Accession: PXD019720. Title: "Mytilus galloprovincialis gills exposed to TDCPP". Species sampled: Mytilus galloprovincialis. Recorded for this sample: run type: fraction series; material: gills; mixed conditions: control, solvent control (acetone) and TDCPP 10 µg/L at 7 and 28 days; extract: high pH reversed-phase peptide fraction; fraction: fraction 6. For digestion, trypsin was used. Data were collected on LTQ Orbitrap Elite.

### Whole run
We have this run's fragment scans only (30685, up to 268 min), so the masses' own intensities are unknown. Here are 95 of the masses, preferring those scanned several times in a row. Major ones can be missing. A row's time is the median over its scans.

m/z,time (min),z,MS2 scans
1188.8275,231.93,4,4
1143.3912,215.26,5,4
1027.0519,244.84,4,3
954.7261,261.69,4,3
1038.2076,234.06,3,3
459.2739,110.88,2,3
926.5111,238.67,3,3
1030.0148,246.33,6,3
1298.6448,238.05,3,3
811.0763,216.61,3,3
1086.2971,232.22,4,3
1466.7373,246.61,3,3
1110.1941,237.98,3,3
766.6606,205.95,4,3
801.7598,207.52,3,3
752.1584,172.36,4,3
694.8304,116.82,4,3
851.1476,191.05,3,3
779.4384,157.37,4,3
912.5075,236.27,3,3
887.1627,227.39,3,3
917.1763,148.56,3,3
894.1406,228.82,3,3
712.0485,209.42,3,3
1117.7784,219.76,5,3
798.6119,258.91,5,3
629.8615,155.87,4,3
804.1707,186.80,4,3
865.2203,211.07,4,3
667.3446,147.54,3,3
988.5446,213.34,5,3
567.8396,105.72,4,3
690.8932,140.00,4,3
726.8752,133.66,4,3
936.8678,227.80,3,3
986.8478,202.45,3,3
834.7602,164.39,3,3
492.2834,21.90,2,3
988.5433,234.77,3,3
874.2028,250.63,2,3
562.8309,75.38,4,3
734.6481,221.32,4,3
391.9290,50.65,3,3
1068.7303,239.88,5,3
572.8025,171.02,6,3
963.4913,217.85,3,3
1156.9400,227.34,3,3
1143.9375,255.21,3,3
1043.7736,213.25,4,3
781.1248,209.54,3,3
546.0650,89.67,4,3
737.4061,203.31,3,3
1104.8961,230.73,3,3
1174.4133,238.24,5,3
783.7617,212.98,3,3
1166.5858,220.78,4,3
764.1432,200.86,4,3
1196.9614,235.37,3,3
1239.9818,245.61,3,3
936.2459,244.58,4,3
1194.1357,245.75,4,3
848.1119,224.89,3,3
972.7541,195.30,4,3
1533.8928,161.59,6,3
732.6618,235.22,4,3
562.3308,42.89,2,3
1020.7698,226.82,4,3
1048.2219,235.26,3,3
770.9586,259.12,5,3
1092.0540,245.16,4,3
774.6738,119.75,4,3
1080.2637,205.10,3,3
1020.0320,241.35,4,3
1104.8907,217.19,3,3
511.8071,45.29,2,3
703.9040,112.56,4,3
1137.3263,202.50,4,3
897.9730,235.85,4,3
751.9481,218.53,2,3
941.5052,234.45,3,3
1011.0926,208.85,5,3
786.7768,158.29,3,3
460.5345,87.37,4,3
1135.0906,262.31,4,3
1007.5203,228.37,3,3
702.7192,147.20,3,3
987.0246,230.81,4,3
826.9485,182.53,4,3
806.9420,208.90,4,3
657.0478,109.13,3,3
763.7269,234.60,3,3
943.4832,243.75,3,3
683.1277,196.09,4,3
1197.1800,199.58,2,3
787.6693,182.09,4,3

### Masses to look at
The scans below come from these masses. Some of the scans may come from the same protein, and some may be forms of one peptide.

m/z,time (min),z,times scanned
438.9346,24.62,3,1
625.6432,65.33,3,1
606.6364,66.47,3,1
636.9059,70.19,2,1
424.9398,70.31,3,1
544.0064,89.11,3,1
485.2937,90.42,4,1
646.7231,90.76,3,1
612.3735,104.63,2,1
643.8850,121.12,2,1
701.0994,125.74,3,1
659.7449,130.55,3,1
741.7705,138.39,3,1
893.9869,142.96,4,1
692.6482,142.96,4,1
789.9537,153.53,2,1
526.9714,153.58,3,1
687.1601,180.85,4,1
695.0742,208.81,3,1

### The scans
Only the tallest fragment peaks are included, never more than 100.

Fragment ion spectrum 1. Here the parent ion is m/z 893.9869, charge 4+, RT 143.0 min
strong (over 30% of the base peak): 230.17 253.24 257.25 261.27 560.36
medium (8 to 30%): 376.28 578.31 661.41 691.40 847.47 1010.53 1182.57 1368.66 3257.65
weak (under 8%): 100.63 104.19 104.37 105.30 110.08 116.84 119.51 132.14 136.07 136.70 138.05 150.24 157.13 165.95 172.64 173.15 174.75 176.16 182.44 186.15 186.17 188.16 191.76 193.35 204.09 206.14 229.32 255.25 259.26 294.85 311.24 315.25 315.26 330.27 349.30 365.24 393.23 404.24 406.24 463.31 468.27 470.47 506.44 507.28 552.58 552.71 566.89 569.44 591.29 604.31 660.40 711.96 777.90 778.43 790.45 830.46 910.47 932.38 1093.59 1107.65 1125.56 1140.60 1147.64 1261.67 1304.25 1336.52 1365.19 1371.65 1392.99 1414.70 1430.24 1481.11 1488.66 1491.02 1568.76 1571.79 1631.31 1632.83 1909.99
Ranking:
1) (+229.16)-YNALSDK(+229.16)LEQNLK(+229.16)GEGDYGETPSK(+229.16) (confidence 99%)
Source protein: Rootletin (MGAL_10B030738, A0A8B6DTX0)
Interpreted peaks:
376.28  y1 +K(+229.16)
463.31  y2 +S
560.36  y3 +P
661.41  y4 +T
790.45  y5 +E
847.47  y6 +G
1010.53  y7 +Y
1125.56  y8 +D
1182.57  y9 +G
1368.66  y11 +GE
393.23  b1 +(+229.16)-Y
507.28  b2 +N
578.31  b3 +A
691.40  b4 +L
778.43  b5 +S
365.24  a1
136.07  imm. Y
230.17  whole tag

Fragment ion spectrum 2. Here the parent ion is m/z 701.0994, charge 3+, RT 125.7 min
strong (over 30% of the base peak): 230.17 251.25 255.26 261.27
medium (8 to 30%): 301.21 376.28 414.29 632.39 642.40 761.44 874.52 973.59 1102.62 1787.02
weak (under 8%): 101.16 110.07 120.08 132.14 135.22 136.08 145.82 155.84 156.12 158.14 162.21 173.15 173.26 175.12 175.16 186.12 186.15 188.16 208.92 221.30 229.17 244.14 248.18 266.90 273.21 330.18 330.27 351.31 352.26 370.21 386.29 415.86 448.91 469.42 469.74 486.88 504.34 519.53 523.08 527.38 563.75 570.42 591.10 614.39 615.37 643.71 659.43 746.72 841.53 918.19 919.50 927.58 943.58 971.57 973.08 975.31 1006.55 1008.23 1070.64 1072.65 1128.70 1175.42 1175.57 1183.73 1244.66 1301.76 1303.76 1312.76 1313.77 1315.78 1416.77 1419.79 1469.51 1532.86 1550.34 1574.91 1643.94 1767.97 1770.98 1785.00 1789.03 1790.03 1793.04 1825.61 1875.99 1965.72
Ranking:
1) (+229.16)-ALLDK(+229.16)EVLEQQK(+229.16) (confidence 99%)
Source protein: Rootletin (MGAL_10B030738, A0A8B6DTX0)
Interpreted peaks:
376.28  y1 +K(+229.16)
504.34  y2 +Q
632.39  y3 +Q
761.44  y4 +E
874.52  y5 +L
973.59  y6 +V
1102.62  y7 +E
1574.91  y9 +DK(+229.16)
301.21  b1 +(+229.16)-A
414.29  b2 +L
527.38  b3 +L
642.40  b4 +D
1128.70  b6 +K(+229.16)E
614.39  b7 2+ +V
615.37  y3-NH3
273.21  a1
386.29  a2
230.17  whole tag

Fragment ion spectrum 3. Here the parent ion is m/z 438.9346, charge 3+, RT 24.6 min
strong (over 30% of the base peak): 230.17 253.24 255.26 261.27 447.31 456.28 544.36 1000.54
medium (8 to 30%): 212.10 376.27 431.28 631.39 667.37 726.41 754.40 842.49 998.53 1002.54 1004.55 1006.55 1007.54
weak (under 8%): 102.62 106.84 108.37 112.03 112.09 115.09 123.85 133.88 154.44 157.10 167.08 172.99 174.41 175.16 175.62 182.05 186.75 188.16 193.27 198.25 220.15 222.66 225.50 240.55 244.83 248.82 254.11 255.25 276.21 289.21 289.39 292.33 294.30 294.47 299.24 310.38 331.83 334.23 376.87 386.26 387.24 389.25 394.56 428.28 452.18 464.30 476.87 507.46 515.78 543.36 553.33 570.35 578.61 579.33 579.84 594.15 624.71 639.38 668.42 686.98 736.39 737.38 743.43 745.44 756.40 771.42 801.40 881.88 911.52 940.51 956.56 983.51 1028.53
Ranking:
1) (+229.16)-SRPNSPAK(+229.16) (confidence 99%)
Source protein: Rootletin (MGAL_10B030738, A0A8B6DTX0)
Interpreted peaks:
376.27  y1 +K(+229.16)
447.31  y2 +A
544.36  y3 +P
631.39  y4 +S
745.44  y5 +N
842.49  y6 +P
570.35  b3 +(+229.16)-SRP
771.42  b5 +NS
456.28  b2-NH3
553.33  b3-NH3
667.37  b4-NH3
754.40  b5-NH3
289.21  a1
743.43  a5
112.09  imm. R-NH3
230.17  whole tag

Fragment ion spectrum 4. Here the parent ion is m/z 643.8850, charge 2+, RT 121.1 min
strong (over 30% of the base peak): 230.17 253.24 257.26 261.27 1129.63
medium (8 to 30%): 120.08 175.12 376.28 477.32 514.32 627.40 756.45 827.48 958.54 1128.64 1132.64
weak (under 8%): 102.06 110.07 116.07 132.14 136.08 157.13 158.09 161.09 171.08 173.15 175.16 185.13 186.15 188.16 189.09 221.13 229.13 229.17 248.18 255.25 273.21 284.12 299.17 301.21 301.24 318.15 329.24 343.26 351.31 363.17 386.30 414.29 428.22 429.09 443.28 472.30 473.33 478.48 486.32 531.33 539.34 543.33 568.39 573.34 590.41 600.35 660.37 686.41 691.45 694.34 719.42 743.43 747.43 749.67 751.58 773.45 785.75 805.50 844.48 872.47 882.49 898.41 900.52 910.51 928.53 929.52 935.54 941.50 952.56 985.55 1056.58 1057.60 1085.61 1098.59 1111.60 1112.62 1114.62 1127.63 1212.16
Ranking:
1) (+229.16)-VNALEATLAR (confidence 99%)
Source protein: Rootletin (MGAL_10B030738, A0A8B6DTX0)
Interpreted peaks:
175.12  y1 +R
531.33  y5
660.37  y6 +E
773.45  y7 +L
958.54  y9 +NA
329.24  b1 +(+229.16)-V
443.28  b2 +N
514.32  b3 +A
627.40  b4 +L
756.45  b5 +E
827.48  b6 +A
928.53  b7 +T
158.09  y1-NH3
229.13  y2-NH3
941.50  y9-NH3
301.24  a1
486.32  a3
102.06  imm. E
230.17  whole tag

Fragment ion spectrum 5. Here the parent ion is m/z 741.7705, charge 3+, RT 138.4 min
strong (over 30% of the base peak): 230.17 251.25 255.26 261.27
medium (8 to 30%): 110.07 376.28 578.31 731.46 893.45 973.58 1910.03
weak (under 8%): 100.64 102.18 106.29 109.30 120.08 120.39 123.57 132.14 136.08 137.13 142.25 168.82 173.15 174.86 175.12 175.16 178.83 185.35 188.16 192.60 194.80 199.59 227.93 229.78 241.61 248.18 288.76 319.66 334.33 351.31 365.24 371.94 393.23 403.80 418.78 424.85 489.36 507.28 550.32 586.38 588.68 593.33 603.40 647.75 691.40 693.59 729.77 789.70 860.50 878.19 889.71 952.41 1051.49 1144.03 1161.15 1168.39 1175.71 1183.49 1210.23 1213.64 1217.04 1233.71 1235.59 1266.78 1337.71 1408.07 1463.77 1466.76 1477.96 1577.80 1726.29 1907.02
Compared with scan 1, this peptide measures about 1349.63 Da lighter. The peaks in common include scan 1's b1, b2, b3, b4 and y1.
Ranking:
1) (+229.16)-YNALSDK(+229.16)LEQNLK(+229.16) (confidence 99%)
Source protein: Rootletin (MGAL_10B030738, A0A8B6DTX0)
Interpreted peaks:
376.28  y1 +K(+229.16)
489.36  y2 +L
603.40  y3 +N
731.46  y4 +Q
860.50  y5 +E
973.58  y6 +L
393.23  b1 +(+229.16)-Y
507.28  b2 +N
578.31  b3 +A
691.40  b4 +L
893.45  b6 +SD
586.38  y3-NH3
365.24  a1
550.32  a3
136.08  imm. Y
230.17  whole tag

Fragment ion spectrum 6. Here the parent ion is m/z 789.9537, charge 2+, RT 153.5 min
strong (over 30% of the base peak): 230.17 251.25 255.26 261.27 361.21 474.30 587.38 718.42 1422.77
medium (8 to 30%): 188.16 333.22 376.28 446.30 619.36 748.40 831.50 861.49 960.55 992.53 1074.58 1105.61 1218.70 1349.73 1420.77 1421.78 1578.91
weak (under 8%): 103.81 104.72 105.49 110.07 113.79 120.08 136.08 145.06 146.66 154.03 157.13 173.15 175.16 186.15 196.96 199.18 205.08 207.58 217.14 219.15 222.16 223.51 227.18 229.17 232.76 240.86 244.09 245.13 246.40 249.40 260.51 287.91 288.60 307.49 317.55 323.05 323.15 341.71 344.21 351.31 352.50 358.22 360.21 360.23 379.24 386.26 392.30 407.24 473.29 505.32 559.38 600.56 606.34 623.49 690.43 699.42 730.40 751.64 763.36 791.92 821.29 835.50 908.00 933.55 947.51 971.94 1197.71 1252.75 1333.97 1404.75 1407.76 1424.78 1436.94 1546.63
Ranking:
1) (+229.16)-MIIMLENEK(+229.16) (confidence 99%)
Source protein: Rootletin (MGAL_10B030738, A0A8B6DTX0)
Interpreted peaks:
376.28  y1 +K(+229.16)
505.32  y2 +E
619.36  y3 +N
748.40  y4 +E
861.49  y5 +L
992.53  y6 +M
1105.61  y7 +I
1218.70  y8 +I
361.21  b1 +(+229.16)-M
474.30  b2 +I
587.38  b3 +I
718.42  b4 +M
831.50  b5 +L
960.55  b6 +E
1074.58  b7 +N
730.40  y4-H2O
333.22  a1
446.30  a2
559.38  a3
690.43  a4
1578.91  parent
199.18  internal II-CO
217.14  internal IM-CO
227.18  internal II
244.09  internal EN
245.13  internal IM
358.22  internal IIM
230.17  whole tag

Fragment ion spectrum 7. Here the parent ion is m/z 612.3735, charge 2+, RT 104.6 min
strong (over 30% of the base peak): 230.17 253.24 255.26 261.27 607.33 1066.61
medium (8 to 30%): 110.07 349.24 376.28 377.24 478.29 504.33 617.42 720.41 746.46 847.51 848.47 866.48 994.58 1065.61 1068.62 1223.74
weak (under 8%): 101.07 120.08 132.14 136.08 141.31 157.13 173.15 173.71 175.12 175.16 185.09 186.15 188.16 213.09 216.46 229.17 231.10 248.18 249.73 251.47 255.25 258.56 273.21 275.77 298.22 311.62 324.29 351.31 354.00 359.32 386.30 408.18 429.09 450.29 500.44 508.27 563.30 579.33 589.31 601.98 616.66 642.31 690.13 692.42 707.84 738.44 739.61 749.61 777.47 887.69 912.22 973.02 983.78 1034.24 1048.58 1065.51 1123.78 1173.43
Ranking: unassigned

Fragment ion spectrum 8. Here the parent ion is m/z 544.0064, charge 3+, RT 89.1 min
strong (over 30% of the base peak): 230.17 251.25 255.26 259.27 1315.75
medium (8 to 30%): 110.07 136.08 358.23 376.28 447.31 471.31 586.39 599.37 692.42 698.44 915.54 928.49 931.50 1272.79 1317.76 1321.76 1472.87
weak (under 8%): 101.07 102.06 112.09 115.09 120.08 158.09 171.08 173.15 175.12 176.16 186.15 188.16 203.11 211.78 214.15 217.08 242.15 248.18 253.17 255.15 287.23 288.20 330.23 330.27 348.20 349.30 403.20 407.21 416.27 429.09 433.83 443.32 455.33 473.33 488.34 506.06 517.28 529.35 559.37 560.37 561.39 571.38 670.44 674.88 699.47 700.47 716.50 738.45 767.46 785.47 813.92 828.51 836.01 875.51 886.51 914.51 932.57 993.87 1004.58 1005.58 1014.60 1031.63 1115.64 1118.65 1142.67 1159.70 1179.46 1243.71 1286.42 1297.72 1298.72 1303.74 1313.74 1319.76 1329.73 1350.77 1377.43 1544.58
Ranking:
1) (+229.16)-QLQVSELRAK(+229.16) (confidence 99%)
Source protein: Rootletin (MGAL_10B030738, A0A8B6DTX0)
Interpreted peaks:
376.28  y1 +K(+229.16)
447.31  y2 +A
716.50  y4 +LR
932.57  y6 +SE
1031.63  y7 +V
1159.70  y8 +Q
1272.79  y9 +L
358.23  b1 +(+229.16)-Q
471.31  b2 +L
599.37  b3 +Q
698.44  b4 +V
785.47  b5 +S
914.51  b6 +E
586.39  y3-NH3
699.47  y4-NH3
828.51  y5-NH3
1014.60  y7-NH3
1142.67  y8-NH3
767.46  b5-H2O
330.23  a1
443.32  a2
571.38  a3
670.44  a4
886.51  a6
101.07  imm. Q
102.06  imm. E
112.09  imm. R-NH3
230.17  whole tag

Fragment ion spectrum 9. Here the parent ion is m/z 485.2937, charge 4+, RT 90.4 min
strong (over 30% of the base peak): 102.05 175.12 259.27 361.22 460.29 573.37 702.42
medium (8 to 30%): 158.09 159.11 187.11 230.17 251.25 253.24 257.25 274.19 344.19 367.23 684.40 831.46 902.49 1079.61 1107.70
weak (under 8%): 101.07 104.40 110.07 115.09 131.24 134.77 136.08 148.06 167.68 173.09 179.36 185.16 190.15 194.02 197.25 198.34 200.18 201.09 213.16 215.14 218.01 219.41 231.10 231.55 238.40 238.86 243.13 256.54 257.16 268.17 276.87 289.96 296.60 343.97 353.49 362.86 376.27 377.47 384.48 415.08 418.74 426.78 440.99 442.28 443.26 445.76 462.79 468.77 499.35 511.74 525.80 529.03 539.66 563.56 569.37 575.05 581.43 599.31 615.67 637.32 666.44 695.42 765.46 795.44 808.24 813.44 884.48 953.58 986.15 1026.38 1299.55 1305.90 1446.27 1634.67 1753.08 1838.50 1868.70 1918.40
Ranking:
1) (+229.16)-HK(+229.16)QALAEELVSVR (confidence 99%)
Source protein: Rootletin (MGAL_10B030738, A0A8B6DTX0)
Interpreted peaks:
175.12  y1 +R
274.19  y2 +V
361.22  y3 +S
460.29  y4 +V
573.37  y5 +L
702.42  y6 +E
831.46  y7 +E
902.49  y8 +A
367.23  b1 +(+229.16)-H
426.78  b3 2+ +K(+229.16)Q
1107.70  b6 +ALA
158.09  y1-NH3
257.16  y2-NH3
344.19  y3-NH3
442.28  y4-H2O
443.26  y4-NH3
684.40  y6-H2O
813.44  y7-H2O
884.48  y8-H2O
159.11  internal VS-CO
173.09  internal AE-CO
185.16  internal LV-CO
187.11  internal VS
201.09  internal AE
213.16  internal LV
215.14  internal EL-CO
243.13  internal EL
101.07  imm. Q
102.05  imm. E
110.07  imm. H
230.17  whole tag

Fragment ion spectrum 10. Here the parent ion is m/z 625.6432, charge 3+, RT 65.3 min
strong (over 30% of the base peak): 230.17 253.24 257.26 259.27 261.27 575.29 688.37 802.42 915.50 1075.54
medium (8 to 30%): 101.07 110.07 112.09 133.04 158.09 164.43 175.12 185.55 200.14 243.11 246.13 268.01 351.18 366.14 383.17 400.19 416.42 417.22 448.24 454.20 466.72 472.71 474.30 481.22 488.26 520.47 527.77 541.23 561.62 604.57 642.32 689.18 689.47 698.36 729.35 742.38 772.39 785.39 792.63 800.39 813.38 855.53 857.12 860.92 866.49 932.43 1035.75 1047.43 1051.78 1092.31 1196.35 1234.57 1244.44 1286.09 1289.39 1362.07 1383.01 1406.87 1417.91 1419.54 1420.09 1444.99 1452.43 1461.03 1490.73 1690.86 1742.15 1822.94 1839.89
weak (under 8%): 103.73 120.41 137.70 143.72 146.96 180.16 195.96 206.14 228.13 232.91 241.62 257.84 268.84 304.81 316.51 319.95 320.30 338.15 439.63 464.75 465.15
Ranking:
1) (+229.16)-SMH(+57.02)SAC(+57.02)LNLSANQR (confidence 75%)
Source protein: Rootletin (MGAL_10B030738, A0A8B6DTX0), if the peptide is right
Interpreted peaks:
175.12  y1 +R
417.22  y3 +NQ
488.26  y4 +A
575.29  y5 +S
688.37  y6 +L
802.42  y7 +N
915.50  y8 +L
1075.54  y9 +C(+57.02)
448.24  b2 +(+229.16)-SM
642.32  b3 +H(+57.02)
729.35  b4 +S
800.39  b5 +A
158.09  y1-NH3
400.19  y3-NH3
785.39  y7-NH3
772.39  a5
101.07  imm. Q
110.07  imm. H
112.09  imm. R-NH3
133.04  imm. C(cam)
230.17  whole tag

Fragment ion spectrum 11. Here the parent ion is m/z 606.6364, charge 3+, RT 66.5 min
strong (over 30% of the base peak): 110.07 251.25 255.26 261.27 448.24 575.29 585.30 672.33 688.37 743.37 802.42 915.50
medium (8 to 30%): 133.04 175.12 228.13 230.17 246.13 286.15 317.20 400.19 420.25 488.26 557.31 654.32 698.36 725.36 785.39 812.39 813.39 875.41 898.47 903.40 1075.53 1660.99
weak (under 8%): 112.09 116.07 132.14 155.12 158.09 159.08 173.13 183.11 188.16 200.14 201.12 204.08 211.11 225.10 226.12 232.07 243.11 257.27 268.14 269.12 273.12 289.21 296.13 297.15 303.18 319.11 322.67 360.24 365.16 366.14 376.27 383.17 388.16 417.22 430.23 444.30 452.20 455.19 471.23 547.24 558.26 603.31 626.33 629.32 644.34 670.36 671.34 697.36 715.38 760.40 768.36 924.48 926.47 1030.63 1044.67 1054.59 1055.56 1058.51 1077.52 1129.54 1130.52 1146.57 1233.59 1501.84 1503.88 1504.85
Ranking:
1) (+229.16)-SMHSAC(+57.02)LNLSANQR (confidence 99%)
Source protein: Rootletin (MGAL_10B030738, A0A8B6DTX0)
Interpreted peaks:
175.12  y1 +R
303.18  y2 +Q
417.22  y3 +N
488.26  y4 +A
575.29  y5 +S
688.37  y6 +L
802.42  y7 +N
915.50  y8 +L
1075.53  y9 +C(+57.02)
1146.57  y10 +A
1233.59  y11 +S
317.20  b1 +(+229.16)-S
448.24  b2 +M
585.30  b3 +H
672.33  b4 +S
743.37  b5 +A
903.40  b6 +C(+57.02)
452.20  b6 2+
1130.52  b8 +LN
158.09  y1-NH3
286.15  y2-NH3
400.19  y3-NH3
471.23  y4-NH3
558.26  y5-NH3
670.36  y6-H2O
671.34  y6-NH3
785.39  y7-NH3
898.47  y8-NH3
1058.51  y9-NH3
1129.54  y10-NH3
430.23  b2-H2O
654.32  b4-H2O
725.36  b5-H2O
813.39  b13-H2O 2+
289.21  a1
420.25  a2
557.31  a3
644.34  a4
715.38  a5
875.41  a6
159.08  internal SA
173.13  internal LS-CO
183.11  internal LS-H2O
200.14  internal LN-CO
201.12  internal LS
204.08  internal AC(+57.02)-CO
225.10  internal HS
228.13  internal LN
232.07  internal AC(+57.02)
243.11  internal NQ
273.12  internal SAN
296.13  internal HSA
319.11  internal SAC(+57.02)
388.16  internal C(+57.02)LN
110.07  imm. H
112.09  imm. R-NH3
133.04  imm. C(cam)
230.17  whole tag

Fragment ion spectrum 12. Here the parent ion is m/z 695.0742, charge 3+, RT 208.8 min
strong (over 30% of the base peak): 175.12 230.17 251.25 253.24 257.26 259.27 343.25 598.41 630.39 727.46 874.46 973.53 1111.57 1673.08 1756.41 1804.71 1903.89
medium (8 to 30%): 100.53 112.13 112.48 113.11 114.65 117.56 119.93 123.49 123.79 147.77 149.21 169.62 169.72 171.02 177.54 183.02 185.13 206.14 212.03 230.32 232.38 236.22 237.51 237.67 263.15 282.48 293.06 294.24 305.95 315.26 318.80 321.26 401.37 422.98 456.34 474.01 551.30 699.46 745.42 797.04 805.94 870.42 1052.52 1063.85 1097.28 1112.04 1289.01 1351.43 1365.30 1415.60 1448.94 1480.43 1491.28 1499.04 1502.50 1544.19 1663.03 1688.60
Ranking:
1) (+229.16)-ILAAELNRVEDLLAASR (confidence 99%)
Source protein: Rootletin (MGAL_10B030738, A0A8B6DTX0)
Interpreted peaks:
175.12  y1 +R
630.39  y6
745.42  y7 +D
874.46  y8 +E
973.53  y9 +V
343.25  b1 +(+229.16)-I
456.34  b2 +L
598.41  b4 +AA
727.46  b5 +E
805.94  y15-NH3 2+
315.26  a1
699.46  a5
230.17  whole tag

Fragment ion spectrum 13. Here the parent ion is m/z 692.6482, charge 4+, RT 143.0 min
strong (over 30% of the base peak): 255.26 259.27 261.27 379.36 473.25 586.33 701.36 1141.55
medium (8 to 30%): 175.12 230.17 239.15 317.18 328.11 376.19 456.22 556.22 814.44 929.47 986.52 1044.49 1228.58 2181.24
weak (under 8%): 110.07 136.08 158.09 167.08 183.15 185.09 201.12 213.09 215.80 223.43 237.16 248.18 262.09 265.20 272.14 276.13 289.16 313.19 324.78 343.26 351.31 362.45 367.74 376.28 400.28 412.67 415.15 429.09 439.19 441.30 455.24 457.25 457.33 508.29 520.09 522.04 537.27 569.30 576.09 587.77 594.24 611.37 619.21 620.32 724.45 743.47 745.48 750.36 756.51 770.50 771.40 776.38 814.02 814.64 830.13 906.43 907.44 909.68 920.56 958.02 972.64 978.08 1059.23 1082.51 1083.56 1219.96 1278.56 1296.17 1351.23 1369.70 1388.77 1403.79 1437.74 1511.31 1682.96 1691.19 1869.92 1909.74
Ranking:
1) (+229.16)-IREIITK(+229.16)NLSPDDIDIPSNR (confidence 99%)
Source protein: Rootletin (MGAL_10B030738, A0A8B6DTX0)
Interpreted peaks:
175.12  y1 +R
289.16  y2 +N
376.19  y3 +S
473.25  y4 +P
586.33  y5 +I
701.36  y6 +D
814.44  y7 +I
929.47  y8 +D
1044.49  y9 +D
1141.55  y10 +P
1228.58  y11 +S
343.26  b1 +(+229.16)-I
770.50  b9 2+
814.02  b10 2+ +S
158.09  y1-NH3
272.14  y2-NH3
455.24  y4-H2O
456.22  y4-NH3
569.30  y5-NH3
611.37  b3-NH3
724.45  b4-NH3
167.08  internal SP-H2O
185.09  internal SP
201.12  internal LS
213.09  internal PD
328.11  internal PDD
415.15  internal SPDD
556.22  internal PDDID
230.17  whole tag

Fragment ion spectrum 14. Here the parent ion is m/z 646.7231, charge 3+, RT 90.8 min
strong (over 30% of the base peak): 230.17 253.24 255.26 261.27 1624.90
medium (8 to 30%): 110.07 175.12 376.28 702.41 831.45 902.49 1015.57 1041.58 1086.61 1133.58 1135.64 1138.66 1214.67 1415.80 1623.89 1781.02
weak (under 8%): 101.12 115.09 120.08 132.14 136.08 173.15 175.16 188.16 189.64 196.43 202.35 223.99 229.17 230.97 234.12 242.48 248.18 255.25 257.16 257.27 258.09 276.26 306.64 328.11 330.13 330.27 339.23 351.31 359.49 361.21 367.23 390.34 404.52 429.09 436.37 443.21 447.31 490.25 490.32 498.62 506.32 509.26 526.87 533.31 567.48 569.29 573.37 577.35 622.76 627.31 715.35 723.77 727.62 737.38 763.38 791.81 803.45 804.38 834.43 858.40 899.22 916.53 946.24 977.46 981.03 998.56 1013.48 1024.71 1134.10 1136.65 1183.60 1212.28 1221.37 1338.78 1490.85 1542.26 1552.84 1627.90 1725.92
The same neutral mass as scan 9, in a different charge state and at about the same time. The peaks in common include that scan's b1, y1, y5, y6, y7 and y8.
Ranking:
1) (+229.16)-HK(+229.16)QALAEELVSVR (confidence 99%)
Source protein: Rootletin (MGAL_10B030738, A0A8B6DTX0)
Interpreted peaks:
175.12  y1 +R
573.37  y5
702.41  y6 +E
831.45  y7 +E
902.49  y8 +A
1015.57  y9 +L
1086.61  y10 +A
1214.67  y11 +Q
367.23  b1 +(+229.16)-H
257.16  y2-NH3
339.23  a1
110.07  imm. H
230.17  whole tag

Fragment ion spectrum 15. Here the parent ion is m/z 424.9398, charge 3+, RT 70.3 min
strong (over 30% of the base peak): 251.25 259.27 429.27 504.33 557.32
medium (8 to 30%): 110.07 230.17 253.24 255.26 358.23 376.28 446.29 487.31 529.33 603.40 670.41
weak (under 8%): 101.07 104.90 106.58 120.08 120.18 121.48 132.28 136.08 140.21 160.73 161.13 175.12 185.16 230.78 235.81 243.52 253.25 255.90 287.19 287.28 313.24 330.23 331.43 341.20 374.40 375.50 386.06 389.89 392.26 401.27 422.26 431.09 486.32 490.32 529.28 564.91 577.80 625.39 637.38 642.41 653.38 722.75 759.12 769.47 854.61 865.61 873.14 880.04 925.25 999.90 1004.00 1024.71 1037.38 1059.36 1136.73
Ranking:
1) (+229.16)-QAQLVQK(+229.16) (confidence 99%)
Source protein: Rootletin (MGAL_10B030738, A0A8B6DTX0)
Interpreted peaks:
376.28  y1 +K(+229.16)
504.33  y2 +Q
603.40  y3 +V
358.23  b1 +(+229.16)-Q
429.27  b2 +A
557.32  b3 +Q
670.41  b4 +L
769.47  b5 +V
486.32  y2-H2O
487.31  y2-NH3
653.38  b4-NH3
330.23  a1
401.27  a2
529.33  a3
642.41  a4
101.07  imm. Q
230.17  whole tag

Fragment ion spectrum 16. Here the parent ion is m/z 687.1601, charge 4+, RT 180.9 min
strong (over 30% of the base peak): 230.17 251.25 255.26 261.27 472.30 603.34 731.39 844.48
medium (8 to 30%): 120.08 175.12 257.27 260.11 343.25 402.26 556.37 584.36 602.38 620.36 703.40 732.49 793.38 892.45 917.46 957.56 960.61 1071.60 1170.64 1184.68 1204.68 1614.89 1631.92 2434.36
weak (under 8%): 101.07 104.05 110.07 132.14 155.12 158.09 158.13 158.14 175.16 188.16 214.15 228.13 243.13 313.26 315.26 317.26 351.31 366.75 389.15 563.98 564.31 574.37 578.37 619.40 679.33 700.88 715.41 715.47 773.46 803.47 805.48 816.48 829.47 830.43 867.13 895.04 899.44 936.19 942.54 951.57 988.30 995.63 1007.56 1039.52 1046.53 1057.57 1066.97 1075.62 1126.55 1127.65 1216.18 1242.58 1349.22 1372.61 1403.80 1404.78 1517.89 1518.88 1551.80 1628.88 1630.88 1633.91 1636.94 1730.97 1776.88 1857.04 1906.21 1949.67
Ranking:
1) (+229.16)-LEMQIINLK(+229.16)EDLDLSK(+229.16)R (confidence 99%)
Source protein: Rootletin (MGAL_10B030738, A0A8B6DTX0)
Interpreted peaks:
175.12  y1 +R
619.40  y3 +SK(+229.16)
732.49  y4 +L
366.75  y4 2+
960.61  y6 +LD
1075.62  y7 +D
1204.68  y8 +E
895.04  y11 2+ +NLK(+229.16)
951.57  y12 2+ +I
343.25  b1 +(+229.16)-L
472.30  b2 +E
603.34  b3 +M
731.39  b4 +Q
844.48  b5 +I
957.56  b6 +I
1071.60  b7 +N
1184.68  b8 +L
1007.56  b13 2+
158.09  y1-NH3
602.38  y3-NH3
715.47  y4-NH3
315.26  a1
703.40  a4
816.48  a5
389.15  internal EMQ
101.07  imm. Q
104.05  imm. M
230.17  whole tag

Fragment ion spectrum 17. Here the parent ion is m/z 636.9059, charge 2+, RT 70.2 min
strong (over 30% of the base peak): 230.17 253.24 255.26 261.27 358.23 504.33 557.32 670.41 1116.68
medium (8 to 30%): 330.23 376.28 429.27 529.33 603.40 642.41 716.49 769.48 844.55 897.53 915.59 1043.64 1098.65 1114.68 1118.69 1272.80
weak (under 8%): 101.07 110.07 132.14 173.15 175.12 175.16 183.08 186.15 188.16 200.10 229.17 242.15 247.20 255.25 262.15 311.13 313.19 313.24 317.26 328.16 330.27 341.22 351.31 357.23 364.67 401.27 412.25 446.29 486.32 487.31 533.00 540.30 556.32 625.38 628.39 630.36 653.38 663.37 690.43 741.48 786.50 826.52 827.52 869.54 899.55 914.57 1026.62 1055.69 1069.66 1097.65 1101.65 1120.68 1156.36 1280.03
The same neutral mass as scan 15, in a different charge state and at about the same time. Shared peaks include that scan's b1, b2, b3, b4, b5, y1, y2 and y3.
Ranking:
1) (+229.16)-QAQLVQK(+229.16) (confidence 99%)
Source protein: Rootletin (MGAL_10B030738, A0A8B6DTX0)
Interpreted peaks:
376.28  y1 +K(+229.16)
504.33  y2 +Q
603.40  y3 +V
716.49  y4 +L
844.55  y5 +Q
915.59  y6 +A
358.23  b1 +(+229.16)-Q
429.27  b2 +A
557.32  b3 +Q
670.41  b4 +L
769.48  b5 +V
897.53  b6 +Q
486.32  y2-H2O
487.31  y2-NH3
827.52  y5-NH3
540.30  b3-NH3
653.38  b4-NH3
330.23  a1
401.27  a2
529.33  a3
642.41  a4
741.48  a5
869.54  a6
628.39  parent-NH3 2+
1272.80  parent
313.19  internal AQL
341.22  internal QLV
412.25  internal AQLV
101.07  imm. Q
230.17  whole tag

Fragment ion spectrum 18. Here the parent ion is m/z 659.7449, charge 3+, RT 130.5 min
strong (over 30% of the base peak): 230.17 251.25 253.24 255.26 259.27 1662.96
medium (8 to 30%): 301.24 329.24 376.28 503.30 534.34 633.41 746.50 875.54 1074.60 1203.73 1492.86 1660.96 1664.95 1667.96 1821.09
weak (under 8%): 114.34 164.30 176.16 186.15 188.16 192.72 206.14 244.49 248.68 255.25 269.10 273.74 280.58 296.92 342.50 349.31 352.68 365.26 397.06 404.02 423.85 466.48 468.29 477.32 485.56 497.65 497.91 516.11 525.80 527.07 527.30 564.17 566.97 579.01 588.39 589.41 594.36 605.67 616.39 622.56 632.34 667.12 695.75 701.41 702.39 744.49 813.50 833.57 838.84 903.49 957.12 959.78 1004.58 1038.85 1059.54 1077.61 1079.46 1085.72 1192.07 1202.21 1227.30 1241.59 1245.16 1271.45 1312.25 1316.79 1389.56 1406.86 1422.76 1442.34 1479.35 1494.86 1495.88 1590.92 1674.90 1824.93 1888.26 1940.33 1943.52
Ranking:
1) (+229.16)-VSSIK(+229.16)EELVGTK(+229.16) (confidence 90%)
Source protein: Rootletin (MGAL_10B030738, A0A8B6DTX0)
Interpreted peaks:
376.28  y1 +K(+229.16)
477.32  y2 +T
534.34  y3 +G
633.41  y4 +V
746.50  y5 +L
875.54  y6 +E
1004.58  y7 +E
329.24  b1 +(+229.16)-V
503.30  b3 +SS
616.39  b4 +I
301.24  a1
588.39  a4
230.17  whole tag

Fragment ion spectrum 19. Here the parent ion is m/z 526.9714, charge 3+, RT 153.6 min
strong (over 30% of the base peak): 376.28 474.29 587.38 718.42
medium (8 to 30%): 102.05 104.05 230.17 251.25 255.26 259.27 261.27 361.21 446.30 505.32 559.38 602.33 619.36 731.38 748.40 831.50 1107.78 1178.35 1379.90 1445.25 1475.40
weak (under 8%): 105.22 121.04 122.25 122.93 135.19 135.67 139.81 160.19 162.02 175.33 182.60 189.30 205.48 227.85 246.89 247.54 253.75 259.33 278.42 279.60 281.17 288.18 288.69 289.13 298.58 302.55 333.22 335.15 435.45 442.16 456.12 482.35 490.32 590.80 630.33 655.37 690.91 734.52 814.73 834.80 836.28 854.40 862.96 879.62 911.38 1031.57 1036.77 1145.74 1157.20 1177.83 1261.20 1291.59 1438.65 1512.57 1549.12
Same neutral mass as scan 6, in a different charge state and at about the same time. The peaks in common include that scan's b2, b3, b4, b5, y1, y2, y3 and y4.
Ranking:
1) (+229.16)-MIIMLENEK(+229.16) (confidence 99%)
Source protein: Rootletin (MGAL_10B030738, A0A8B6DTX0)
Interpreted peaks:
376.28  y1 +K(+229.16)
505.32  y2 +E
619.36  y3 +N
748.40  y4 +E
361.21  b1 +(+229.16)-M
474.29  b2 +I
587.38  b3 +I
718.42  b4 +M
831.50  b5 +L
602.33  y3-NH3
731.38  y4-NH3
333.22  a1
446.30  a2
559.38  a3
102.05  imm. E
104.05  imm. M
230.17  whole tag

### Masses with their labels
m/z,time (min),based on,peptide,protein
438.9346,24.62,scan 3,(+229.16)-SRPNSPAK(+229.16),Rootletin (A0A8B6DTX0)
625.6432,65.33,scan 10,(+229.16)-SMH(+57.02)SAC(+57.02)LNLSANQR (uncertain),"Rootletin (A0A8B6DTX0), if the peptide is right"
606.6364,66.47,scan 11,(+229.16)-SMHSAC(+57.02)LNLSANQR,Rootletin (A0A8B6DTX0)
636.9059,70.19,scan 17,(+229.16)-QAQLVQK(+229.16),Rootletin (A0A8B6DTX0)
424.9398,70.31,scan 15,(+229.16)-QAQLVQK(+229.16),Rootletin (A0A8B6DTX0)
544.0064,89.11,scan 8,(+229.16)-QLQVSELRAK(+229.16),Rootletin (A0A8B6DTX0)
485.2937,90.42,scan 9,(+229.16)-HK(+229.16)QALAEELVSVR,Rootletin (A0A8B6DTX0)
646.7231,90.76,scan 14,(+229.16)-HK(+229.16)QALAEELVSVR,Rootletin (A0A8B6DTX0)
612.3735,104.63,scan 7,unknown,-
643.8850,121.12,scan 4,(+229.16)-VNALEATLAR,Rootletin (A0A8B6DTX0)
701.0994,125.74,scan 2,(+229.16)-ALLDK(+229.16)EVLEQQK(+229.16),Rootletin (A0A8B6DTX0)
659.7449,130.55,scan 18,(+229.16)-VSSIK(+229.16)EELVGTK(+229.16),Rootletin (A0A8B6DTX0)
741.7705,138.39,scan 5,(+229.16)-YNALSDK(+229.16)LEQNLK(+229.16),Rootletin (A0A8B6DTX0)
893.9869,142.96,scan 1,(+229.16)-YNALSDK(+229.16)LEQNLK(+229.16)GEGDYGETPSK(+229.16),Rootletin (A0A8B6DTX0)
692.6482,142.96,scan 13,(+229.16)-IREIITK(+229.16)NLSPDDIDIPSNR,Rootletin (A0A8B6DTX0)
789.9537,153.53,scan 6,(+229.16)-MIIMLENEK(+229.16),Rootletin (A0A8B6DTX0)
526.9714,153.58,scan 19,(+229.16)-MIIMLENEK(+229.16),Rootletin (A0A8B6DTX0)
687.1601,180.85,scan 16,(+229.16)-LEMQIINLK(+229.16)EDLDLSK(+229.16)R,Rootletin (A0A8B6DTX0)
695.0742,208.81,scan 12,(+229.16)-ILAAELNRVEDLLAASR,Rootletin (A0A8B6DTX0)

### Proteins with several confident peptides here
- Scans 1, 2, 3, 4, 5, 6, 8, 9, 11, 12, 13, 14, 15, 16, 17, 18 and 19: 14 peptides of Rootletin (MGAL_10B030738, A0A8B6DTX0). These scans cover residues 76-95, 110-126, 136-159, 193-199, 372-385, 571-580, 605-621, 714-725, 731-742, 797-805, 881-893, 1451-1460 and 1506-1513 of its 1630 residues. Scan 10 may belong here too.